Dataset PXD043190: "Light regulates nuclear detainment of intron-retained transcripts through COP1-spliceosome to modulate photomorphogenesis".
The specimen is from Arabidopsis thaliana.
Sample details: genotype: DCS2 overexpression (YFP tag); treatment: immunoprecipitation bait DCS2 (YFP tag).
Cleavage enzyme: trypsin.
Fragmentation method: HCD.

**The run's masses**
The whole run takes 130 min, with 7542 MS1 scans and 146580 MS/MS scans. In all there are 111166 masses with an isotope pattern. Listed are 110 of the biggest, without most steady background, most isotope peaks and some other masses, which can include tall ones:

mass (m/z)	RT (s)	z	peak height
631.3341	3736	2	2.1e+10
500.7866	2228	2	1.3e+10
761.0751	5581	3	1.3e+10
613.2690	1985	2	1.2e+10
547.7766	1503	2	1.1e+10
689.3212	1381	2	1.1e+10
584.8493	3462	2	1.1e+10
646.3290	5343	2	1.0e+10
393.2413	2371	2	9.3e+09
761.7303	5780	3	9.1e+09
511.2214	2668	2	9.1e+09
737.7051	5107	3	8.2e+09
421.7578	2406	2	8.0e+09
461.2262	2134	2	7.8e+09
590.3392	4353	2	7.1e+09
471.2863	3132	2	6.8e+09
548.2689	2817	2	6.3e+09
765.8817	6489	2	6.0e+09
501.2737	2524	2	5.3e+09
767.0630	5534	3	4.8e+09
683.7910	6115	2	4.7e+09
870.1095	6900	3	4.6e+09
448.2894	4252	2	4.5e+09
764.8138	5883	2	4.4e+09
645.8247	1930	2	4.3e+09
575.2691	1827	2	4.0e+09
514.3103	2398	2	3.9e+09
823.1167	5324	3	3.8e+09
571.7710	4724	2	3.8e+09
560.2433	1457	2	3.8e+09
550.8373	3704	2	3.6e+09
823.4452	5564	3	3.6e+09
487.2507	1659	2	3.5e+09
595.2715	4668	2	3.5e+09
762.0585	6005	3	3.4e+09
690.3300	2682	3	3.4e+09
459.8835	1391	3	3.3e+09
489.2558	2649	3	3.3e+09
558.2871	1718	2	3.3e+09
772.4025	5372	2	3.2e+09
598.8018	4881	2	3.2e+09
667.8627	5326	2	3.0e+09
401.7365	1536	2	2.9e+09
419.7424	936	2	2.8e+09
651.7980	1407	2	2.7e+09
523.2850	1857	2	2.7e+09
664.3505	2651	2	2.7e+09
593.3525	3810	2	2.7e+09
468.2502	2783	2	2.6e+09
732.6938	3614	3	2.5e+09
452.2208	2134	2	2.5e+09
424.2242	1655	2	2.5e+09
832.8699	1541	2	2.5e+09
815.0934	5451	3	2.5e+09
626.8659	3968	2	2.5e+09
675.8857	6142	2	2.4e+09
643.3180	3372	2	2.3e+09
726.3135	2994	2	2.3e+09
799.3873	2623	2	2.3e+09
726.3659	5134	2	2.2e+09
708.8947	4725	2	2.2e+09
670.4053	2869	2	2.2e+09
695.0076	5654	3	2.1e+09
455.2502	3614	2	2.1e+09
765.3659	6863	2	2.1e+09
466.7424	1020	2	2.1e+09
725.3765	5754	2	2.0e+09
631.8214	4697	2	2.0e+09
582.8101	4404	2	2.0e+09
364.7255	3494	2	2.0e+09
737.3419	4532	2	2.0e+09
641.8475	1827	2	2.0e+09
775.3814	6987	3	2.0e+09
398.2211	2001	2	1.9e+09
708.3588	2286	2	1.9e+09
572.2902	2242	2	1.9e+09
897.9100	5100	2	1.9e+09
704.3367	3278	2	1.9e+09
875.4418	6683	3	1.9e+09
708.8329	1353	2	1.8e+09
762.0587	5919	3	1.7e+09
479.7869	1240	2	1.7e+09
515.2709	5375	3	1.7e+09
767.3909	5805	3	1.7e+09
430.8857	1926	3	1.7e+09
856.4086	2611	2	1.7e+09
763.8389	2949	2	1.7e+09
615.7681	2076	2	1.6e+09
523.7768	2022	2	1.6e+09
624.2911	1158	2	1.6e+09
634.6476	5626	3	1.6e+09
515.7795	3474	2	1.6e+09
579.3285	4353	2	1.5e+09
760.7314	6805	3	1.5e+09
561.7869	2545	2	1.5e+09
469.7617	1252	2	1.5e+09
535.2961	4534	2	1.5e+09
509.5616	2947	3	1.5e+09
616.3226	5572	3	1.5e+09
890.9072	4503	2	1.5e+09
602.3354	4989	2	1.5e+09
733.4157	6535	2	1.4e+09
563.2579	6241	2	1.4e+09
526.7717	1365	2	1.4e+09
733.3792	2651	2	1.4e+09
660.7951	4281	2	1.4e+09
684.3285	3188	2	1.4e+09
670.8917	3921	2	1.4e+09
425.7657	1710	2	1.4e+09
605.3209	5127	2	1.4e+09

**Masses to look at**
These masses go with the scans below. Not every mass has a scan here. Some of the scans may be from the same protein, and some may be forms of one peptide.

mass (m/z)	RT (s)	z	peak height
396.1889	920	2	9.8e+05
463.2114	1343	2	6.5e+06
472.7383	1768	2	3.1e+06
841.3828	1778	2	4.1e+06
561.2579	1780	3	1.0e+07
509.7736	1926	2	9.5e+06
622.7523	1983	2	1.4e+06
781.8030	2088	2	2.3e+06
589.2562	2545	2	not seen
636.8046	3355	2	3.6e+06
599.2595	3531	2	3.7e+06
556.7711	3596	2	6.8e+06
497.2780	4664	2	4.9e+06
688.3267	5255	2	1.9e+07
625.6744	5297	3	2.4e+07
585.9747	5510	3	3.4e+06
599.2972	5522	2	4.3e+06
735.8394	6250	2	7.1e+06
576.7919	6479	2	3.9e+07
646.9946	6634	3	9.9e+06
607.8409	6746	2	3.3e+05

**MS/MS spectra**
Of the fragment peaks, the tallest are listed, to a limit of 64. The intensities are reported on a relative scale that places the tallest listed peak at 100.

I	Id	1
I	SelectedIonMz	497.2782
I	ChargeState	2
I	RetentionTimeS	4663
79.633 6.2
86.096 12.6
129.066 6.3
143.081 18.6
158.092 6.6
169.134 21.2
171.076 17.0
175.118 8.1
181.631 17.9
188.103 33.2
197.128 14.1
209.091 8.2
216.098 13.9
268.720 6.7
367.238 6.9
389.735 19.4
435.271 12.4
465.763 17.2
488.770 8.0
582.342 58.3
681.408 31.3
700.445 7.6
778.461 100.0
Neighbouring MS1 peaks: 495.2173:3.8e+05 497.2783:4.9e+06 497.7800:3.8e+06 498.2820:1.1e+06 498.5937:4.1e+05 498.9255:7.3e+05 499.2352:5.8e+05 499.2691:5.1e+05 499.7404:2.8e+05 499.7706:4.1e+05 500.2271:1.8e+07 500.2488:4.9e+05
Fragment ions: y1 175.118, y3 435.271, y4 582.342, y5 681.408, y6 778.461, y6^2+ 389.735, b2 216.098, y1-NH3 158.092, a2 188.103, p-NH3^2+ 488.770, internal-PV-CO 169.134, internal-PV 197.128, immonium L/I 86.096
Match: NTPVFFIR
ID confidence: confident, 99%
Source protein: Catalase-3 (CAT3, Q42547)

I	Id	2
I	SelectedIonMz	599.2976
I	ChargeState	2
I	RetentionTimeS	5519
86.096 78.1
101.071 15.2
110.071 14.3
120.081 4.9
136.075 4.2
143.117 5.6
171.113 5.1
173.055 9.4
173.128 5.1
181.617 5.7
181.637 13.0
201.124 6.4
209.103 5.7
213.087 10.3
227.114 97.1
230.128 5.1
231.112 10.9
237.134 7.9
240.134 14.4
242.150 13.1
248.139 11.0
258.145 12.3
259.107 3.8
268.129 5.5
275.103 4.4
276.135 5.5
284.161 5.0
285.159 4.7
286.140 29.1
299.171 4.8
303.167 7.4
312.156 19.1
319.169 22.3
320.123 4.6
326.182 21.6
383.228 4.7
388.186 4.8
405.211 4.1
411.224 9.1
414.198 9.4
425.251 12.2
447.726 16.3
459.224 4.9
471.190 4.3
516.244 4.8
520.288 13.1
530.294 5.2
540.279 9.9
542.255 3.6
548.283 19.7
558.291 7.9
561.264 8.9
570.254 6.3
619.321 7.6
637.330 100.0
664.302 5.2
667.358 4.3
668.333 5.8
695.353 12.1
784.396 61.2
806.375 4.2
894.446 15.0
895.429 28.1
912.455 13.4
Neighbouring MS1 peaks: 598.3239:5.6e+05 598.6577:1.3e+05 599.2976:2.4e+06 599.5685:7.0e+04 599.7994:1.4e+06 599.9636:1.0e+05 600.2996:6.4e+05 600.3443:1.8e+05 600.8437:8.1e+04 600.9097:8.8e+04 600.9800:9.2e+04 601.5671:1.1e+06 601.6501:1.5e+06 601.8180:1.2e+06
Fragment ions: y2 227.114, y3 326.182, y4 425.251, y5 540.279, y6 637.330, y6^2+ 319.169, y7 784.396, y8 912.455, b2 173.055, b3 286.140, b4 414.198, b5 561.264, y2-H2O 209.103, y6-H2O 619.321, y8-H2O 894.446, y8-NH3 895.429, y8-H2O^2+ 447.726, b3-H2O 268.129, a3 258.145, internal-GI-CO 143.117, internal-GI 171.113, internal-PD 213.087, internal-VH 237.134, internal-IQ 242.150, internal-QF-CO 248.139, internal-QF 276.135, internal-GIQ 299.171, internal-PDV 312.156, internal-PDVV 411.224, internal-FPDV 459.224, internal-PDVVH 548.283, immonium L/I 86.096, immonium Q 101.071, immonium H 110.071, immonium F 120.081
Match: DGIQFPDVVHA
ID confidence: confident, 99%
Source protein: Catalase-3 (CAT3, Q42547)

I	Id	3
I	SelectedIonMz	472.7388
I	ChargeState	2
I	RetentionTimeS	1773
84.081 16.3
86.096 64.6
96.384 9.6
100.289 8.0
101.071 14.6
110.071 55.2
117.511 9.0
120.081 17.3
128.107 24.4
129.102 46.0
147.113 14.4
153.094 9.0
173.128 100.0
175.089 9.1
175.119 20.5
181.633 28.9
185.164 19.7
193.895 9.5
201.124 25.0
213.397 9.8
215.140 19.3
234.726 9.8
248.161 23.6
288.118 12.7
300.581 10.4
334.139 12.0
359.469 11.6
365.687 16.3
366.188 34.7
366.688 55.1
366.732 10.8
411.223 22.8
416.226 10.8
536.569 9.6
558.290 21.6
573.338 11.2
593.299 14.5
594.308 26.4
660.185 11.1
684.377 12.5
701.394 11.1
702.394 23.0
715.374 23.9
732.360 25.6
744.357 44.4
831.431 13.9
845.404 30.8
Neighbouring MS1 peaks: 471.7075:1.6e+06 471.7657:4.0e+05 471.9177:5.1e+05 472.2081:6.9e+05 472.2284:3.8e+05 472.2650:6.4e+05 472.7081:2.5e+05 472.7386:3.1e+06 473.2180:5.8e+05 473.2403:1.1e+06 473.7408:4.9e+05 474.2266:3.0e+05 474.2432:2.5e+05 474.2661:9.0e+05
Fragment ions: y1 147.113, y2 248.161, y3 411.223, y4 558.290, y6 744.357, y7 845.404, b2 201.124, y1-H2O 129.102, a2 173.128, internal-TGE 288.118, internal-GEF 334.139, immonium K-NH3 84.081, immonium F 120.081
Match: VTGEFYTK
ID confidence: confident, 99%
Source protein: Protein IN CHLOROPLAST ATPASE BIOGENESIS, chloroplastic (PAB, Q94JY0)

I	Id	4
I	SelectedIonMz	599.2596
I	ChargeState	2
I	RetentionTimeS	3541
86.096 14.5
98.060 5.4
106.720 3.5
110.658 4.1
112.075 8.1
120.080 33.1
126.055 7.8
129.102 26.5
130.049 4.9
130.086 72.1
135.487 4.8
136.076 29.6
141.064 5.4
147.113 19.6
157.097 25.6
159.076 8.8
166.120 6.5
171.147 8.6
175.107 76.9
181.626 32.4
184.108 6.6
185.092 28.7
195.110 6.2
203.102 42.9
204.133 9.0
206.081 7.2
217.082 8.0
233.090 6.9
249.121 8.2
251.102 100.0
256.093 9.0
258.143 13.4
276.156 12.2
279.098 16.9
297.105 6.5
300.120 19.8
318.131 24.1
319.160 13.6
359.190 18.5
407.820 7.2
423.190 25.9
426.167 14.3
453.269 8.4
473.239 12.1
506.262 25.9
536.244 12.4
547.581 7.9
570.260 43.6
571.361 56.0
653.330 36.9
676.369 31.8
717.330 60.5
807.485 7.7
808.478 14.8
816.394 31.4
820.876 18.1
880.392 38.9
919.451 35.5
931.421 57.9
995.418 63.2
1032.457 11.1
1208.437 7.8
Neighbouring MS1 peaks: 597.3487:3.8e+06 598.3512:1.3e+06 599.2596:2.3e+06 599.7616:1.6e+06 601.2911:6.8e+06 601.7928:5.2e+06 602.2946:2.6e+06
Fragment ions: y1 147.113, y2 276.156, y3 423.190, y4 570.260, y5 717.330, y6 880.392, y7 995.418, b2 203.102, b3 318.131, y1-H2O 129.102, y1-NH3 130.086, y2-H2O 258.143, y3-CH4SO 359.190, y4-CH4SO 506.262, y5-CH4SO 653.330, y6-CH4SO 816.394, y7-CH4SO 931.421, b2-H2O 185.092, b3-H2O 300.120, a2 175.107, internal-TD 217.082, internal-DY-CO 251.102, internal-DY 279.098, internal-DYF 426.167, immonium F 120.080, immonium Y 136.076
Match: TTDYFFM[Oxidation]EK
ID confidence: confident, 99%
Source protein: Aminopeptidase (Q9LT83)

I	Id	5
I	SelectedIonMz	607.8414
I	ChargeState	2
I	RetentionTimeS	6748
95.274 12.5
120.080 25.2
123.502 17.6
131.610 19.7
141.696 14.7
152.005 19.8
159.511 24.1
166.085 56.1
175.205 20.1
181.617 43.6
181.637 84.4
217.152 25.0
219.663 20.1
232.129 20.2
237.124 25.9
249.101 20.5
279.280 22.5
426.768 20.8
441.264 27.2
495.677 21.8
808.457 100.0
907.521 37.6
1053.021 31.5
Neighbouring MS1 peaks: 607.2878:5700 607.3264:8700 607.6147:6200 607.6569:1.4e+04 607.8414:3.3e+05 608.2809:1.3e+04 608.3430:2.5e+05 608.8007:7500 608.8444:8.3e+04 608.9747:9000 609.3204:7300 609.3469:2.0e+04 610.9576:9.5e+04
Fragment ions: y1 166.085, y2 237.124, b8 808.457, b9 907.521, immonium F 120.080
Match: APIQVALDVAAF
ID confidence: probable, 90%
Source protein: Protein IN CHLOROPLAST ATPASE BIOGENESIS, chloroplastic (PAB, Q94JY0)

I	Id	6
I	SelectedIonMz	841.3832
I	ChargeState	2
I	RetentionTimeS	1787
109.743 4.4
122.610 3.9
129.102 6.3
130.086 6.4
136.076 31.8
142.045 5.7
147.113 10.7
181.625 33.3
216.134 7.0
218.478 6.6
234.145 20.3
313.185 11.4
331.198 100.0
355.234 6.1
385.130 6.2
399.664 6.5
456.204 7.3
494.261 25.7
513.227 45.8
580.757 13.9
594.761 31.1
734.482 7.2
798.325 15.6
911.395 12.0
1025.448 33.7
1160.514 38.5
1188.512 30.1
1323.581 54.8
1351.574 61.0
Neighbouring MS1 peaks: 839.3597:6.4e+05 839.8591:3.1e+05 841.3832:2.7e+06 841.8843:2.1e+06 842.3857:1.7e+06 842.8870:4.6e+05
Fragment ions: y1 147.113, y2 234.145, y3 331.198, y4 494.261, b6 798.325, b6^2+ 399.664, b7^2+ 456.204, b8 1025.448, b8^2+ 513.227, b9 1188.512, b9^2+ 594.761, b10 1351.574, y1-H2O 129.102, y1-NH3 130.086, y2-H2O 216.134, y3-H2O 313.185, a9 1160.514, a10 1323.581, immonium Y 136.076
Match: MHRDEEINYYPSK
ID confidence: confident, 99%
Source protein: Catalase-3 (CAT3, Q42547)

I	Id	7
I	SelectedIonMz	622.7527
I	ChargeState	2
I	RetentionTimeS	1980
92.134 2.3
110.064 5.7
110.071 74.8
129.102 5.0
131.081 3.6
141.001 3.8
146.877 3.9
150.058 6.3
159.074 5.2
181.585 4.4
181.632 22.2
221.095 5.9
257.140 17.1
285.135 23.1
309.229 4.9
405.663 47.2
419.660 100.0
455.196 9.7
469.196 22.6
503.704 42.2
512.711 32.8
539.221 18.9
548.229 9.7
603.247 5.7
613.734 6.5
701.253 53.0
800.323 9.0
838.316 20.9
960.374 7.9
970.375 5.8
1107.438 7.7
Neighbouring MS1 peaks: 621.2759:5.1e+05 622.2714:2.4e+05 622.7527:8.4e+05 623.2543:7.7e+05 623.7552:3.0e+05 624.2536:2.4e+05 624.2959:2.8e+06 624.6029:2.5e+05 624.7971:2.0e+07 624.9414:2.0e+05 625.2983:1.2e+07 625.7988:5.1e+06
Fragment ions: y1 150.058, y2 221.095, y9 960.374, y10 1107.438, b2 285.135, b6 701.253, b7 838.316, b7^2+ 419.660, b8^2+ 469.196, b9^2+ 512.711, b10^2+ 548.229, b9-H2O^2+ 503.704, b10-H2O^2+ 539.221, a2 257.140, immonium H 110.071
Match: HFDEGDHVSAM
ID confidence: confident, 99%
Source protein: Protein IN CHLOROPLAST ATPASE BIOGENESIS, chloroplastic (PAB, Q94JY0)

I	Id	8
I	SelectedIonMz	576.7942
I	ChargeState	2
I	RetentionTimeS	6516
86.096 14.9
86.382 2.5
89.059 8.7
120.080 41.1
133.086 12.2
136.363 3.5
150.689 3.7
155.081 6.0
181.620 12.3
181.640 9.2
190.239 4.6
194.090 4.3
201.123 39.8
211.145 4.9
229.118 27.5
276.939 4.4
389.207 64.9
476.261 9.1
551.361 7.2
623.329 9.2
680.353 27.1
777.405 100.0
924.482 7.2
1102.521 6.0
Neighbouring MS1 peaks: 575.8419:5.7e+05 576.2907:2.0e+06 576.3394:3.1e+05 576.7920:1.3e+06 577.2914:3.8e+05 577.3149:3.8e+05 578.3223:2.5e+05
Fragment ions: y4 476.261, y5 623.329, y6 680.353, y7 777.405, y7^2+ 389.207, y8 924.482, b2 229.118, a2 201.123, internal-PG 155.081, immonium L/I 86.096, immonium F 120.080
Match: DLFPGFGRPF
ID confidence: confident, 99%
Source protein: Protein IN CHLOROPLAST ATPASE BIOGENESIS, chloroplastic (PAB, Q94JY0)

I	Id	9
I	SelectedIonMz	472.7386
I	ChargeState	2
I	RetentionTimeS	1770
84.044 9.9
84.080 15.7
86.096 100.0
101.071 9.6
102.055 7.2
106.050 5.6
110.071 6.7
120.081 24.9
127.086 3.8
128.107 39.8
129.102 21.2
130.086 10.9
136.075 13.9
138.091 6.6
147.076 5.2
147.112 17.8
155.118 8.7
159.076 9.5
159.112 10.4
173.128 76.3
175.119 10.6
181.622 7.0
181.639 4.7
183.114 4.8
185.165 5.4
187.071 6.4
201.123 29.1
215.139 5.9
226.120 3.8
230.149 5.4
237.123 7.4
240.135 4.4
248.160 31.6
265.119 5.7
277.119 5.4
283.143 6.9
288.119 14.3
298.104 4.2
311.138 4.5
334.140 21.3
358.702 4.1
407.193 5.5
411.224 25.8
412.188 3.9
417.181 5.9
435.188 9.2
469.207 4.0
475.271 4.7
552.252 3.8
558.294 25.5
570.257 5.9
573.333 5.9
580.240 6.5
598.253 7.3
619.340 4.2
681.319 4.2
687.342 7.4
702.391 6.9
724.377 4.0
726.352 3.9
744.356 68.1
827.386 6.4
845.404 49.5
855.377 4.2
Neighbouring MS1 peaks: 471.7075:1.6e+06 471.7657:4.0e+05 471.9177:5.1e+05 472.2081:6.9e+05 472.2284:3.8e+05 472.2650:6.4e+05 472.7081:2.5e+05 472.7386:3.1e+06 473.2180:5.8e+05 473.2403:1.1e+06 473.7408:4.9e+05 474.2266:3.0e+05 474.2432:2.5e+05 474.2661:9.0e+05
The same precursor as scan 3 and at about the same time. Recurring here: scan 3's b2, y1, y2, y3, y4, y6 and y7.
Fragment ions: y1 147.112, y2 248.160, y3 411.224, y4 558.294, y6 744.356, y7 845.404, b2 201.123, y1-H2O 129.102, y1-NH3 130.086, y6-H2O 726.352, y7-H2O 827.386, b2-H2O 183.114, b3-H2O 240.135, a2 173.128, a3 230.149, internal-TG 159.076, internal-GE 187.071, internal-YT-CO 237.123, internal-YT 265.119, internal-EF 277.119, internal-FY-CO 283.143, internal-TGE 288.119, internal-FY 311.138, internal-GEF 334.140, internal-FYT 412.188, internal-TGEF 435.188, immonium E-H2O 84.044, immonium K-NH3 84.080, immonium E 102.055, immonium F 120.081, immonium Y 136.075
Match: VTGEFYTK
ID confidence: confident, 99%
Source protein: Protein IN CHLOROPLAST ATPASE BIOGENESIS, chloroplastic (PAB, Q94JY0)

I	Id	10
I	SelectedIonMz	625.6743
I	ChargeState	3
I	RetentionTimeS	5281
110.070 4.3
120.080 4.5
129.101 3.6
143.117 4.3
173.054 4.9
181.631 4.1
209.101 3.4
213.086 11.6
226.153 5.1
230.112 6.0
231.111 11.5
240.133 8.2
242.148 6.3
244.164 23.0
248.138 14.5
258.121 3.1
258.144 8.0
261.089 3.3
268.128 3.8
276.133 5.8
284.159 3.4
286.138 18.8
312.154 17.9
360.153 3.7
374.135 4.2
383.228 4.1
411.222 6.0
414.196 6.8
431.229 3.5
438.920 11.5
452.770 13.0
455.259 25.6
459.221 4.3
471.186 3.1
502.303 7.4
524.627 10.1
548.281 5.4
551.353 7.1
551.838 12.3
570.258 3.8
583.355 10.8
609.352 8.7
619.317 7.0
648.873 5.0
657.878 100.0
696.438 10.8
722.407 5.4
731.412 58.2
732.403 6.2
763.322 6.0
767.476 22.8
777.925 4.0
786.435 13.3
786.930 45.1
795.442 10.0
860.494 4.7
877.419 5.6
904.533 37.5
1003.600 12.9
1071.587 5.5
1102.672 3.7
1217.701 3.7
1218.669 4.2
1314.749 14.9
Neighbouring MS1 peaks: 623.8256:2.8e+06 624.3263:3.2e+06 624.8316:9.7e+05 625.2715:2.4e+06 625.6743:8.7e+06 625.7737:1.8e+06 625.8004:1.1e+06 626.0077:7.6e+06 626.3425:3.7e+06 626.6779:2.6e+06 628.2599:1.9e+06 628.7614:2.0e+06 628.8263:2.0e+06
Compared with scan 2, this peptide measures about 677.42 Da heavier. Shared peaks include scan 2's b2, b3 and b4. Shifted by that mass: that scan's y2 to 904.533 (y8 here), y3 to 1003.600 (y9 here), y4 to 1102.672 (y10 here), y5 to 1217.701 (y11 here), y6 to 1314.749 (y12 here).
Fragment ions: y2 244.164, y4 455.259, y5 583.355, y6 696.438, y7 767.476, y8 904.533, y8^2+ 452.770, y9 1003.600, y9^2+ 502.303, y10 1102.672, y10^2+ 551.838, y11 1217.701, y11^2+ 609.352, y12 1314.749, y12^2+ 657.878, y13^2+ 731.412, y14^2+ 795.442, b2 173.054, b3 286.138, b4 414.196, y1-H2O 129.101, y2-H2O 226.153, y12-H2O^2+ 648.873, y13-H2O^2+ 722.407, y14-H2O^2+ 786.435, y14-NH3^2+ 786.930, b3-H2O 268.128, a3 258.144, internal-HA 209.101, internal-PD 213.086, internal-IQ 242.148, internal-QF-CO 248.138, internal-QF 276.133, internal-PDV 312.154, internal-FPD 360.153, internal-PDVV 411.222, internal-FPDV 459.221, internal-PDVVH 548.281, internal-PDVVHA 619.317, immonium H 110.070, immonium F 120.080
Match: DGIQFPDVVHALKPNPK
ID confidence: confident, 99%
Source protein: Catalase-3 (CAT3, Q42547)

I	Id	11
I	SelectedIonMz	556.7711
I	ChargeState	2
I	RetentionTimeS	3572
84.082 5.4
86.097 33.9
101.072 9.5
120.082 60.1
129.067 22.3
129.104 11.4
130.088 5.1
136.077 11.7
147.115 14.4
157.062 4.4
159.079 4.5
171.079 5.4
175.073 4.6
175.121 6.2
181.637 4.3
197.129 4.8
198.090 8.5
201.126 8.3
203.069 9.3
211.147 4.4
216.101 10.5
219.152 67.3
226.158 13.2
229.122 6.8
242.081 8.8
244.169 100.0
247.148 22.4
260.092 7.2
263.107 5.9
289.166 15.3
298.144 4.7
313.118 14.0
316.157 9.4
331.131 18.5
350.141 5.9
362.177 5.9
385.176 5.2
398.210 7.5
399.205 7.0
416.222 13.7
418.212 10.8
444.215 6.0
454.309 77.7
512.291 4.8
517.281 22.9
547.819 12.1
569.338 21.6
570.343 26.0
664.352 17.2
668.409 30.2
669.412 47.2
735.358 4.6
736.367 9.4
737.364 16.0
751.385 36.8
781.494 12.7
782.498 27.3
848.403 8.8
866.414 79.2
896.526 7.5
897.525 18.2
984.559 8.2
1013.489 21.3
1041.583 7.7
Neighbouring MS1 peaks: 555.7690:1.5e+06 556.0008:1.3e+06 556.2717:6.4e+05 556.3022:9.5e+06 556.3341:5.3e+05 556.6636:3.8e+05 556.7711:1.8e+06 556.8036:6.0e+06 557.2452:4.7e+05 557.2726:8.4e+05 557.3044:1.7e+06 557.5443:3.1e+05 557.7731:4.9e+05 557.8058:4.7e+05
Fragment ions: y1 175.121, y3 289.166, y4 418.212, y5 517.281, y6 664.352, y7 751.385, y8 866.414, y9 1013.489, b2 247.148, b3 362.177, y8-H2O 848.403, a2 219.152, internal-FDS 350.141, immonium F 120.082
Match: VFDSFVEGGR
ID confidence: confident, 99%
Source protein: UDP-glycosyltransferase 72B1 (UGT72B1, Q9M156)
Looks chimeric with: AGSDLVDPLPK (2+), giving b2 129.067, y1 147.115, b3 216.101, y2 244.169, b4 331.131, b5 444.215, y4 454.309, y5 569.338, y6 668.409, y7 781.494, y8 896.526

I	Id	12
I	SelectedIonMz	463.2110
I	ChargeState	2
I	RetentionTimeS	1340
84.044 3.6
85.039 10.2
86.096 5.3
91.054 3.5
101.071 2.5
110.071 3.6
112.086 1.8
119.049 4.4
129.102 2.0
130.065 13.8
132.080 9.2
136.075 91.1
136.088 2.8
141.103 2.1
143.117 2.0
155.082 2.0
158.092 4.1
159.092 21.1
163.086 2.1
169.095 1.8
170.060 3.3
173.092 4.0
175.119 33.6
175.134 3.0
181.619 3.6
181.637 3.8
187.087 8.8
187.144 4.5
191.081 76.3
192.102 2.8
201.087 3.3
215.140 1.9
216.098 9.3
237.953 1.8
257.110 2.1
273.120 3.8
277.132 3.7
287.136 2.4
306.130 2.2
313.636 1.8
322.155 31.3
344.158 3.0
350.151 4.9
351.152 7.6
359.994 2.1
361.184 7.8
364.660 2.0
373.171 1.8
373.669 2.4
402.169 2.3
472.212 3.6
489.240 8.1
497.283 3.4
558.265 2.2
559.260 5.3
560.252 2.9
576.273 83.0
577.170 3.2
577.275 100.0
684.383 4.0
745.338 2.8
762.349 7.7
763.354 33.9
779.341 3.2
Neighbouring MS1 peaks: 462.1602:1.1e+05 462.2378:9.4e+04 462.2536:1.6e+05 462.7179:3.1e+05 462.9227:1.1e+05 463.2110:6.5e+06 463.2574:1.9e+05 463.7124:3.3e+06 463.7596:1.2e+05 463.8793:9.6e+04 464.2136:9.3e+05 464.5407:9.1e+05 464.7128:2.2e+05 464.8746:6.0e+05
Fragment ions: y1 175.119, y3 361.184, y4 489.240, y5 576.273, y6 762.349, b2 350.151, y1-NH3 158.092, y2-NH3 273.120, y3-NH3 344.158, y4-NH3 472.212, y5-H2O 558.265, y6-NH3 745.338, y6-NH3^2+ 373.171, a2 322.155, internal-SQ 216.098, internal-SQA 287.136, immonium Q-NH3 84.044, immonium Q 101.071, immonium R-NH3 112.086, immonium Y 136.075, immonium W 159.092
Match: YWSQADR
ID confidence: confident, 99%
Source protein: Catalase-3 (CAT3, Q42547)

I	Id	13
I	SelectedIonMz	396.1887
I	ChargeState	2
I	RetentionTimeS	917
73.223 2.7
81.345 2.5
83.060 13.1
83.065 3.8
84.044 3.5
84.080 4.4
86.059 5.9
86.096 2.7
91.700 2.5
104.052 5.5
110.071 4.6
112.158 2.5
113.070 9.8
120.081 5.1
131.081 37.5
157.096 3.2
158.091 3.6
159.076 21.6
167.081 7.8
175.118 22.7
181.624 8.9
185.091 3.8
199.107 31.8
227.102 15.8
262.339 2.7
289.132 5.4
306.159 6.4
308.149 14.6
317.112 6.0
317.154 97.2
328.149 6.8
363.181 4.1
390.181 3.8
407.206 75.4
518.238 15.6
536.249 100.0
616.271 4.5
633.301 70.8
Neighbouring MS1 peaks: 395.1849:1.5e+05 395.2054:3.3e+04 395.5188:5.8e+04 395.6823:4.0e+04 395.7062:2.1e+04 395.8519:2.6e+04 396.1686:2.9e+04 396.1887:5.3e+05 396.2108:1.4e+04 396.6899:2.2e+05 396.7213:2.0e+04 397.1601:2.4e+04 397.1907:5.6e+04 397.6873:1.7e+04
Fragment ions: y1 175.118, y2 306.159, y3 407.206, y4 536.249, y5 633.301, y5^2+ 317.154, b2 159.076, y1-NH3 158.091, y2-NH3 289.132, y3-NH3 390.181, y4-H2O 518.238, y5-NH3 616.271, y5-H2O^2+ 308.149, a2 131.081, internal-SP-CO 157.096, internal-SP-H2O 167.081, internal-SP 185.091, internal-PE-CO 199.107, internal-PE 227.102, internal-PET 328.149, immonium E-H2O 84.044, immonium M 104.052
Match: ASPETMR
ID confidence: confident, 99%
Source protein: Catalase-3 (CAT3, Q42547) (or a close relative)

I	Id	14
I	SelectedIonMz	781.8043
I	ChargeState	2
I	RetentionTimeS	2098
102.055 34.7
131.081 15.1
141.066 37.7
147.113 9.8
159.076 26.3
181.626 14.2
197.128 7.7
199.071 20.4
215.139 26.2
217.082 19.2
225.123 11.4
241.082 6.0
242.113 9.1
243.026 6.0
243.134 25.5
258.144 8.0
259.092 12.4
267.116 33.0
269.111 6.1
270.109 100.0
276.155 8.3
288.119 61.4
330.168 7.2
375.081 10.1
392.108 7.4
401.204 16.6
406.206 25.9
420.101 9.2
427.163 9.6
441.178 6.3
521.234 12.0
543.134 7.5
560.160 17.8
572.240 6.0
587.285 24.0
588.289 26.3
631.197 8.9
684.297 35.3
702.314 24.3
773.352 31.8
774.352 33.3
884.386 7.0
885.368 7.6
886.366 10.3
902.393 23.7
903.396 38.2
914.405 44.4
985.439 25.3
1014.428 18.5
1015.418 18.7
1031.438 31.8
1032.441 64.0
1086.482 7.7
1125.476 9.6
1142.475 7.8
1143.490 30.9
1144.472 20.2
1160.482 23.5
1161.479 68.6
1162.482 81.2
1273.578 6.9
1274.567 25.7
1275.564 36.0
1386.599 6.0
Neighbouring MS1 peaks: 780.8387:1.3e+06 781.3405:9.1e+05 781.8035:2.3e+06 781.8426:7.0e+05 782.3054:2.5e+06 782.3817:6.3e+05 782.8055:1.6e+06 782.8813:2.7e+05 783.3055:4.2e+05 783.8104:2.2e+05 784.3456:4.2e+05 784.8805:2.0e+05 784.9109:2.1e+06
Fragment ions: no ion series assigned
Match: no confident match

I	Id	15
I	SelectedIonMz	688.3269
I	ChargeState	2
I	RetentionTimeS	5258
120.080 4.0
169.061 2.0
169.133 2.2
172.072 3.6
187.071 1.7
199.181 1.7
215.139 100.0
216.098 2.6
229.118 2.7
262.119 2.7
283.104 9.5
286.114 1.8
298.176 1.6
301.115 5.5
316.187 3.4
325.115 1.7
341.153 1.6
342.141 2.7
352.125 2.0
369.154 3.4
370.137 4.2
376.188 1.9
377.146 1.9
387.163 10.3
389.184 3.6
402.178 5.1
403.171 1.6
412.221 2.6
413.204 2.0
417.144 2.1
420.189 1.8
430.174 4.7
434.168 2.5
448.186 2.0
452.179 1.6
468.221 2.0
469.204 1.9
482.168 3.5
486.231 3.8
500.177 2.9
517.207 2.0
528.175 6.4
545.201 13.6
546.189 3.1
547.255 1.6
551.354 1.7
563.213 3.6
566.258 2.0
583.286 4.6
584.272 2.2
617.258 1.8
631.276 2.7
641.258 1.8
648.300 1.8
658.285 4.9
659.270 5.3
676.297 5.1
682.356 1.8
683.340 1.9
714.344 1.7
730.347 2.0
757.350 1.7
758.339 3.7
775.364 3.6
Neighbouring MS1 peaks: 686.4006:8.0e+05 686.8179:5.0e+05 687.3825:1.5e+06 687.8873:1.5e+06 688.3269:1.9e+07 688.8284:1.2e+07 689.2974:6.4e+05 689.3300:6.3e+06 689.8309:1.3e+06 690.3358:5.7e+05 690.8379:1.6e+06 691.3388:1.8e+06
Fragment ions: y2 215.139, y3 316.187, b2 187.071, b3 301.115, b4 448.186, b5 563.213, b6 676.297, b7 775.364, y3-H2O 298.176, y4-H2O 412.221, y4-NH3 413.204, y6-H2O 583.286, y6-NH3 584.272, y7-H2O 682.356, y7-NH3 683.340, b2-H2O 169.061, b3-H2O 283.104, b4-H2O 430.174, b5-H2O 545.201, b5-NH3 546.189, b6-H2O 658.285, b6-NH3 659.270, b7-H2O 757.350, b7-NH3 758.339, a4 420.189, a6 648.300, internal-GN 172.072, internal-NT 216.098, internal-DL 229.118, internal-NF 262.119, internal-GNN 286.114, internal-FDL 376.188, internal-NFD 377.146, internal-GNNT 387.163, internal-GNFD 434.168, immonium F 120.080
Match: EGNFDLVGNNTPV
ID confidence: confident, 99%
Source protein: Catalase-3 (CAT3, Q42547)

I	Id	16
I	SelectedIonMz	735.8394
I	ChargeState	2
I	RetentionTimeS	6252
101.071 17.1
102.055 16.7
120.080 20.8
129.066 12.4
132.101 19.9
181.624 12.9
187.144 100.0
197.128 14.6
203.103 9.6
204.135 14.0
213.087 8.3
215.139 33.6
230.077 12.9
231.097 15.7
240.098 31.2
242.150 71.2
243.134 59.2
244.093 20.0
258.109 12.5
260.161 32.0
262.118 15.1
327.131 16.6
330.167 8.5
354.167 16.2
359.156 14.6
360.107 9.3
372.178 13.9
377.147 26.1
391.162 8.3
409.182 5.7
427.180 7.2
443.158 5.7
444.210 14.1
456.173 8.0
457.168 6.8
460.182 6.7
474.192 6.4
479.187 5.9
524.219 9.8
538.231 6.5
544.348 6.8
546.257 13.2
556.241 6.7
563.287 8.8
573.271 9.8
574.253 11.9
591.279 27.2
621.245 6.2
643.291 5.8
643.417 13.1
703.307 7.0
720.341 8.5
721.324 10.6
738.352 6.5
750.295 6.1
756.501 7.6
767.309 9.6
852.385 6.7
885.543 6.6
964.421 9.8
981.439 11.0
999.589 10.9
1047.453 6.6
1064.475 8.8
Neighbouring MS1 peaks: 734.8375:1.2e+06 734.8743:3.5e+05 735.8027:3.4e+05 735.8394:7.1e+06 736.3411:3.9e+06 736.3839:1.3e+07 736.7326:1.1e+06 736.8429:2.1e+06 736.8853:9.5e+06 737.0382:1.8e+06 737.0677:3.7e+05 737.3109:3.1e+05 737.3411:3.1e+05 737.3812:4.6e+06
Fragment ions: y1 132.101, y2 260.161, b2 215.139, b3 330.167, b4 444.210, b5 591.279, b6 738.352, b7 852.385, b8 981.439, y2-H2O 242.150, y2-NH3 243.134, y3-NH3 372.178, b2-H2O 197.128, b4-NH3 427.180, b5-H2O 573.271, b5-NH3 574.253, b6-H2O 720.341, b6-NH3 721.324, b9-H2O 1064.475, a2 187.144, a5 563.287, internal-ET-CO 203.103, internal-ET-H2O 213.087, internal-DN 230.077, internal-ET 231.097, internal-EQ-H2O 240.098, internal-NE 244.093, internal-EQ 258.109, internal-NF 262.118, internal-TEQ 359.156, internal-DNF 377.147, internal-FNE 391.162, internal-DNFF 524.219, internal-FFNE 538.231, immonium Q 101.071, immonium E 102.055, immonium F 120.080
Match: TIDNFFNETEQL
ID confidence: confident, 99%
Source protein: Catalase-3 (CAT3, Q42547)

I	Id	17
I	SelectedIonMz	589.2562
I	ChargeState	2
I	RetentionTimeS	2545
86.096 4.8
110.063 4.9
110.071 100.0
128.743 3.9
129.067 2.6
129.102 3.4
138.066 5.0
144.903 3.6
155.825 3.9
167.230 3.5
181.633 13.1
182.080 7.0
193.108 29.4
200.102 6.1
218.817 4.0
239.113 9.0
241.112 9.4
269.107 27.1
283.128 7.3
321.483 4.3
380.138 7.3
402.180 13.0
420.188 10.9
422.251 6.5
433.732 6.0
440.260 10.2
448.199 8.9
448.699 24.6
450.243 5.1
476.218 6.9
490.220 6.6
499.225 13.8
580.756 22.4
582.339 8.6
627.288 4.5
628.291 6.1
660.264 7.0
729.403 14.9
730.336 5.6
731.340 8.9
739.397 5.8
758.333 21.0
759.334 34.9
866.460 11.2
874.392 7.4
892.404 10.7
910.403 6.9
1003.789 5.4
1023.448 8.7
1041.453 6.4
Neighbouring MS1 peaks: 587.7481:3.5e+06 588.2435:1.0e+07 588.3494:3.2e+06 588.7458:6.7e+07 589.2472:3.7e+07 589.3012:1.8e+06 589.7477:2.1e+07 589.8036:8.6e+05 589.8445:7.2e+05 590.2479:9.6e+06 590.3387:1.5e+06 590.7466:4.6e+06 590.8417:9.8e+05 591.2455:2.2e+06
Fragment ions: y1 182.080, y2 283.128, y3 420.188, b2 269.107, b7 758.333, b8^2+ 448.199, y3-H2O 402.180, b3-H2O 380.138, a2 241.112, a7 730.336, internal-HT 239.113, immonium H 110.071
Match: HMEGFGVHTY
ID confidence: possible, 60%
Other contenders: something unlisted (possible, 40%)
Source protein: Catalase-3 (CAT3, Q42547), if the peptide is right

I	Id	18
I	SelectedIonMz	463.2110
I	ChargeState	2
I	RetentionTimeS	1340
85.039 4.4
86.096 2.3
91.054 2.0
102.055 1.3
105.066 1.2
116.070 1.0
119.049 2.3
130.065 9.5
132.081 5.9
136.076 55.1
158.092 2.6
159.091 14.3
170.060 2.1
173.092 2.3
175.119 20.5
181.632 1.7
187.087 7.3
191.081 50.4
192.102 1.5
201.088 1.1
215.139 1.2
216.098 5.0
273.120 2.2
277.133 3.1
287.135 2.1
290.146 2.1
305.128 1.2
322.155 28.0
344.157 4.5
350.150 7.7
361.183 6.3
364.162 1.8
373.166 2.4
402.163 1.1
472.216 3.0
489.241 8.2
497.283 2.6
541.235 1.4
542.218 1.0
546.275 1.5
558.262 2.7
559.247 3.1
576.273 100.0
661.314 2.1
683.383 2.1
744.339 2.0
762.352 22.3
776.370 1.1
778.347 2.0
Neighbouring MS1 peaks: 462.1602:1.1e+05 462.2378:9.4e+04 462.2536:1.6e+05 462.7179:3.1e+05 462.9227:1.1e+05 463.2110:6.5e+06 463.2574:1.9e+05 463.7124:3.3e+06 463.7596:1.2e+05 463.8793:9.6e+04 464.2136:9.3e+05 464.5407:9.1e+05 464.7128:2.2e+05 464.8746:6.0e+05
The same precursor as scan 12 and at about the same time. Shared peaks include scan 12's b2, y1, y3, y4, y5 and y6.
Fragment ions: y1 175.119, y2 290.146, y3 361.183, y4 489.241, y5 576.273, y6 762.352, b2 350.150, y1-NH3 158.092, y2-NH3 273.120, y3-NH3 344.157, y4-NH3 472.216, y5-H2O 558.262, y5-NH3 559.247, y6-H2O 744.339, y6-NH3^2+ 373.166, a2 322.155, internal-SQ 216.098, internal-SQA 287.135, internal-SQAD 402.163, immonium Y 136.076, immonium W 159.091
Match: YWSQADR
ID confidence: confident, 99%
Source protein: Catalase-3 (CAT3, Q42547)

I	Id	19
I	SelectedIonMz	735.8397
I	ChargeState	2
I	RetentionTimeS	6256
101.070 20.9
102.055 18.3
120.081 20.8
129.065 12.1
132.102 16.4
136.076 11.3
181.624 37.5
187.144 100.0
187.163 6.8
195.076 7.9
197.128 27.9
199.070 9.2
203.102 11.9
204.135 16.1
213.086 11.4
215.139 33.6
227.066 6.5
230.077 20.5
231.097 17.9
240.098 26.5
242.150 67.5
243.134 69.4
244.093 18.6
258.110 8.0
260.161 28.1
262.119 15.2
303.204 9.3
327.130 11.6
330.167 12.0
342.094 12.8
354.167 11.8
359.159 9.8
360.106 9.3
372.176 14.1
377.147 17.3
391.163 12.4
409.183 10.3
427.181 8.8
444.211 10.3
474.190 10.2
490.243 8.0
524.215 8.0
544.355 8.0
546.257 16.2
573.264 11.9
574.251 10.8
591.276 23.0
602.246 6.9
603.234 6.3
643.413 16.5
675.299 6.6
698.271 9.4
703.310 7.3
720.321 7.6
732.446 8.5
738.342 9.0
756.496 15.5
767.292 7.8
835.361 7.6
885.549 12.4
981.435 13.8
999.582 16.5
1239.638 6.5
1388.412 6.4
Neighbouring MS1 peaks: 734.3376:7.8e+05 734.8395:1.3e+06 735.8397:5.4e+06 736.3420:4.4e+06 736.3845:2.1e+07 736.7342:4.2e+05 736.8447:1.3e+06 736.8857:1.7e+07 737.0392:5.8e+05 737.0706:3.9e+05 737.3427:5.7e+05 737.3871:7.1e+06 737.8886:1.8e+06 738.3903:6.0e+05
The same precursor as scan 16 and at about the same time. Shared peaks include scan 16's b2, b3, b4, b5, b6, b8, y1 and y2.
Fragment ions: y1 132.102, y2 260.161, y4 490.243, b2 215.139, b3 330.167, b4 444.211, b5 591.276, b6 738.342, b8 981.435, y2-H2O 242.150, y2-NH3 243.134, y3-NH3 372.176, b2-H2O 197.128, b4-NH3 427.181, b5-H2O 573.264, b5-NH3 574.251, b6-H2O 720.321, b7-NH3 835.361, a2 187.144, internal-ET-CO 203.102, internal-ET-H2O 213.086, internal-DN 230.077, internal-ET 231.097, internal-EQ-H2O 240.098, internal-NE 244.093, internal-EQ 258.110, internal-NF 262.119, internal-TEQ 359.159, internal-DNF 377.147, internal-FNE 391.163, internal-DNFF 524.215, immonium Q 101.070, immonium E 102.055, immonium F 120.081
Match: TIDNFFNETEQL
ID confidence: confident, 99%
Source protein: Catalase-3 (CAT3, Q42547)

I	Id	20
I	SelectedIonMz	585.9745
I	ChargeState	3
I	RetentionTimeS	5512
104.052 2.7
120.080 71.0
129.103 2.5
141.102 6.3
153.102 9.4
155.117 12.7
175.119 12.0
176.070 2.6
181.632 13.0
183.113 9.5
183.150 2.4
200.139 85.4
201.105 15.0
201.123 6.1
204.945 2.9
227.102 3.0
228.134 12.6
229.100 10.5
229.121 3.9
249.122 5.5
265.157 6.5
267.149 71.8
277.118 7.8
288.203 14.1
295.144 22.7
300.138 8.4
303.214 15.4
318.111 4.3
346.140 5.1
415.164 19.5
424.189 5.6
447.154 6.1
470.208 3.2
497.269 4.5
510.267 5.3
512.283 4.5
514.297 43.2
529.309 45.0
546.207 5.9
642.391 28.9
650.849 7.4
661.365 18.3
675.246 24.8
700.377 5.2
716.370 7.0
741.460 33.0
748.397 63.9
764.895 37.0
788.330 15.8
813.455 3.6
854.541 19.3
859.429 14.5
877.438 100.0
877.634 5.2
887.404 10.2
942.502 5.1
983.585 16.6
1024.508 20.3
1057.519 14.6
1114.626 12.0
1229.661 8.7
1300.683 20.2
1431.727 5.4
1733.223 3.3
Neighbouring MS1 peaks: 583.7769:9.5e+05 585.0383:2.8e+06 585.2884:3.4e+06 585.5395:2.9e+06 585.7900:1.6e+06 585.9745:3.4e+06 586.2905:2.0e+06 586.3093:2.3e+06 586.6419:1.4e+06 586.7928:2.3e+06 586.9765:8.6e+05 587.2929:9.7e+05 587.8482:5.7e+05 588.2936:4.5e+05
Fragment ions: y1 175.119, y2 303.214, y4 529.309, y4^2+ 265.157, y5 642.391, y6 741.460, y7 854.541, y8 983.585, y9 1114.626, y10 1229.661, y11 1300.683, y11^2+ 650.849, y12 1431.727, y12^2+ 716.370, y13^2+ 764.895, y13^3+ 510.267, b2 228.134, y4-NH3 512.283, a2 200.139, internal-PMA 300.138, internal-MAD 318.111, internal-PMAD 415.164, internal-ADME 447.154, internal-PMADM 546.207, internal-PMADME 675.246, immonium M 104.052
Match: NIPMADMEIVLPEKR
ID confidence: confident, 99%
Source protein: Aminopeptidase (Q9LT83)
Looks chimeric with: FFESFPELR (2+), giving y2 288.203, b2 295.144, b3 424.189, y4 514.297, y5 661.365, y6 748.397, y7 877.438, y8 1024.508

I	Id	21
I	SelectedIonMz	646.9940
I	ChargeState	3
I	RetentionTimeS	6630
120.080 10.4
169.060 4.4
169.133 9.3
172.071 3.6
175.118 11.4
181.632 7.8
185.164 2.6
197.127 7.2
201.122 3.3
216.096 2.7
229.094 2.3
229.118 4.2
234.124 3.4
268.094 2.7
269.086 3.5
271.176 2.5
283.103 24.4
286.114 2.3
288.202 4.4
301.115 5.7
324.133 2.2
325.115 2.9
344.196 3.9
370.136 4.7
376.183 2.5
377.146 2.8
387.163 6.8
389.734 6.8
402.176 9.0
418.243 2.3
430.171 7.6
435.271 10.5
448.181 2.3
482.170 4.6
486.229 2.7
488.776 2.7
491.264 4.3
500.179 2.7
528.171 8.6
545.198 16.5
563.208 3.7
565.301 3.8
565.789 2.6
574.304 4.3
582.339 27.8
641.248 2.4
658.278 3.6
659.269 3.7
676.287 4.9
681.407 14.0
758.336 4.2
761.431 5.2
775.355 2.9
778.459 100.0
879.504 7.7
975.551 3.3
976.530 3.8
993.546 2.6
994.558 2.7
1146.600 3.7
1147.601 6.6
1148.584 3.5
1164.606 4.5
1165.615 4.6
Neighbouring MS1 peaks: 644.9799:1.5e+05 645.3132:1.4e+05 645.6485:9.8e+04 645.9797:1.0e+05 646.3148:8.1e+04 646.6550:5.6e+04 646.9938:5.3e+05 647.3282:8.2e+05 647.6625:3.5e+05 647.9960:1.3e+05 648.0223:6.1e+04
Compared with scan 15, the neutral mass is about 563.32 Da heavier. Recurring here: scan 15's b3, b4, b5, b6 and b7. Shifted by that mass: scan 15's y2 to 778.459 (y6 here), y3 to 879.504 (y7 here).
Fragment ions: y1 175.118, y2 288.202, y3 435.271, y4 582.339, y5 681.407, y6 778.459, y6^2+ 389.734, y7 879.504, y8 993.546, y10 1164.606, b3 301.115, b4 448.181, b5 563.208, b6 676.287, b7 775.355, y2-NH3 271.176, y3-NH3 418.243, y6-NH3 761.431, y8-NH3 976.530, y10-H2O 1146.600, b2-H2O 169.060, b3-H2O 283.103, b4-H2O 430.171, b5-H2O 545.198, b6-H2O 658.278, b6-NH3 659.269, b7-NH3 758.336, internal-PV-CO 169.133, internal-GN 172.071, internal-PV 197.127, internal-DL-CO 201.122, internal-NT 216.096, internal-NN 229.094, internal-DL 229.118, internal-GNN 286.114, internal-PVF 344.196, internal-FDL 376.183, internal-NFD 377.146, internal-GNNT 387.163, internal-PVFF 491.264, immonium F 120.080, y10 isotope 1165.615
Match: EGNFDLVGNNTPVFFIR
ID confidence: confident, 99%
Source protein: Catalase-3 (CAT3, Q42547)

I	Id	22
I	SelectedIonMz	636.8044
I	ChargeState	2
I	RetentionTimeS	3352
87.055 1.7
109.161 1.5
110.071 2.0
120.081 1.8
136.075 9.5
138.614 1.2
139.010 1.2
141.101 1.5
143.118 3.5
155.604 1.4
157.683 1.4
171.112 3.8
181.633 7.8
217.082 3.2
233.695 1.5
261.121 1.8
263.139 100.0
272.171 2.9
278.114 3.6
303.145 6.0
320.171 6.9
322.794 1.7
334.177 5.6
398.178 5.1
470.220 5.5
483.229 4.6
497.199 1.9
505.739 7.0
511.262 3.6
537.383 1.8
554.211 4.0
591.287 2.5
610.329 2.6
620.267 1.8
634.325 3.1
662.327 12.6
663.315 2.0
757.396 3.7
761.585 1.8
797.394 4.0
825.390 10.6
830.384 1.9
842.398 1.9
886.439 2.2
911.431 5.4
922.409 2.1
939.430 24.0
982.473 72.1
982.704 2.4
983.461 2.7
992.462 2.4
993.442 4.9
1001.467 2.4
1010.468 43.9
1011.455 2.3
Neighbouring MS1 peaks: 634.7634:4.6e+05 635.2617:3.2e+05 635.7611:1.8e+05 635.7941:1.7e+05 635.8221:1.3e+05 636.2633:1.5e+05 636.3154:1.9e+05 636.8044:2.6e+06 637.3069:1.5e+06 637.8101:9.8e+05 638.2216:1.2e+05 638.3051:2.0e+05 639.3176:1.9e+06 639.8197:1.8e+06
Fragment ions: y2 263.139, y3 334.177, b2 320.171, b5 591.287, b6 662.327, b7 825.390, b8 939.430, b8^2+ 470.220, b9 1010.468, b9^2+ 505.739, b2-NH3 303.145, b8-NH3 922.409, b9-H2O 992.462, b9-NH3 993.442, a7 797.394, a8 911.431, a9 982.473, internal-YN 278.114, internal-PSSAYN 620.267, immonium N 87.055, immonium F 120.081, immonium Y 136.075
Match: YRPSSAYNAPF
ID confidence: confident, 99%
Source protein: Catalase-3 (CAT3, Q42547)

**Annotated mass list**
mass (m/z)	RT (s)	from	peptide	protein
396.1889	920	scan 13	ASPETMR	CAT3 (or a close relative)
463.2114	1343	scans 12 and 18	YWSQADR	CAT3
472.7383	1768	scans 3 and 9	VTGEFYTK	PAB
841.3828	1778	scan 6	MHRDEEINYYPSK	CAT3
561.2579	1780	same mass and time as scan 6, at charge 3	MHRDEEINYYPSK	CAT3
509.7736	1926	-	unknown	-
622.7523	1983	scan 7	HFDEGDHVSAM	PAB
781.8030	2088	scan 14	unknown	-
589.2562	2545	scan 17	HMEGFGVHTY (uncertain)	CAT3, if the peptide is right
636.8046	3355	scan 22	YRPSSAYNAPF	CAT3
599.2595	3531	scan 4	TTDYFFM[Oxidation]EK	Aminopeptidase (Q9LT83)
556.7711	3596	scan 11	VFDSFVEGGR	UGT72B1
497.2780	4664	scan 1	NTPVFFIR	CAT3
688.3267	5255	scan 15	EGNFDLVGNNTPV	CAT3
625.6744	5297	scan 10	DGIQFPDVVHALKPNPK	CAT3
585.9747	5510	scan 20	NIPMADMEIVLPEKR	Aminopeptidase (Q9LT83)
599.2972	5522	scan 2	DGIQFPDVVHA	CAT3
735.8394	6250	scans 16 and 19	TIDNFFNETEQL	CAT3
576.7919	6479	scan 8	DLFPGFGRPF	PAB
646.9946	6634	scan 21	EGNFDLVGNNTPVFFIR	CAT3
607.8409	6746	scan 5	APIQVALDVAAF	PAB

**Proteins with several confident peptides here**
- Scans 1, 2, 6, 10, 12, 13, 15, 16, 18, 19, 21 and 22: 10 peptides of Catalase-3 (CAT3, Q42547). These scans cover residues 6-16, 111-117, 130-163, 311-322, 384-396 and 470-476 of its 492 residues. 1 of the peptides could also come from a close relative. Scan 17 may belong here too.
- Scans 3, 5, 7, 8 and 9: 4 peptides of Protein IN CHLOROPLAST ATPASE BIOGENESIS, chloroplastic (PAB, Q94JY0). These scans cover residues 182-200, 202-211 and 281-292 of its 330 residues.
- Scans 4 and 20: 2 peptides of Aminopeptidase (Q9LT83). These scans cover residues 175-183 and 287-301 of its 516 residues.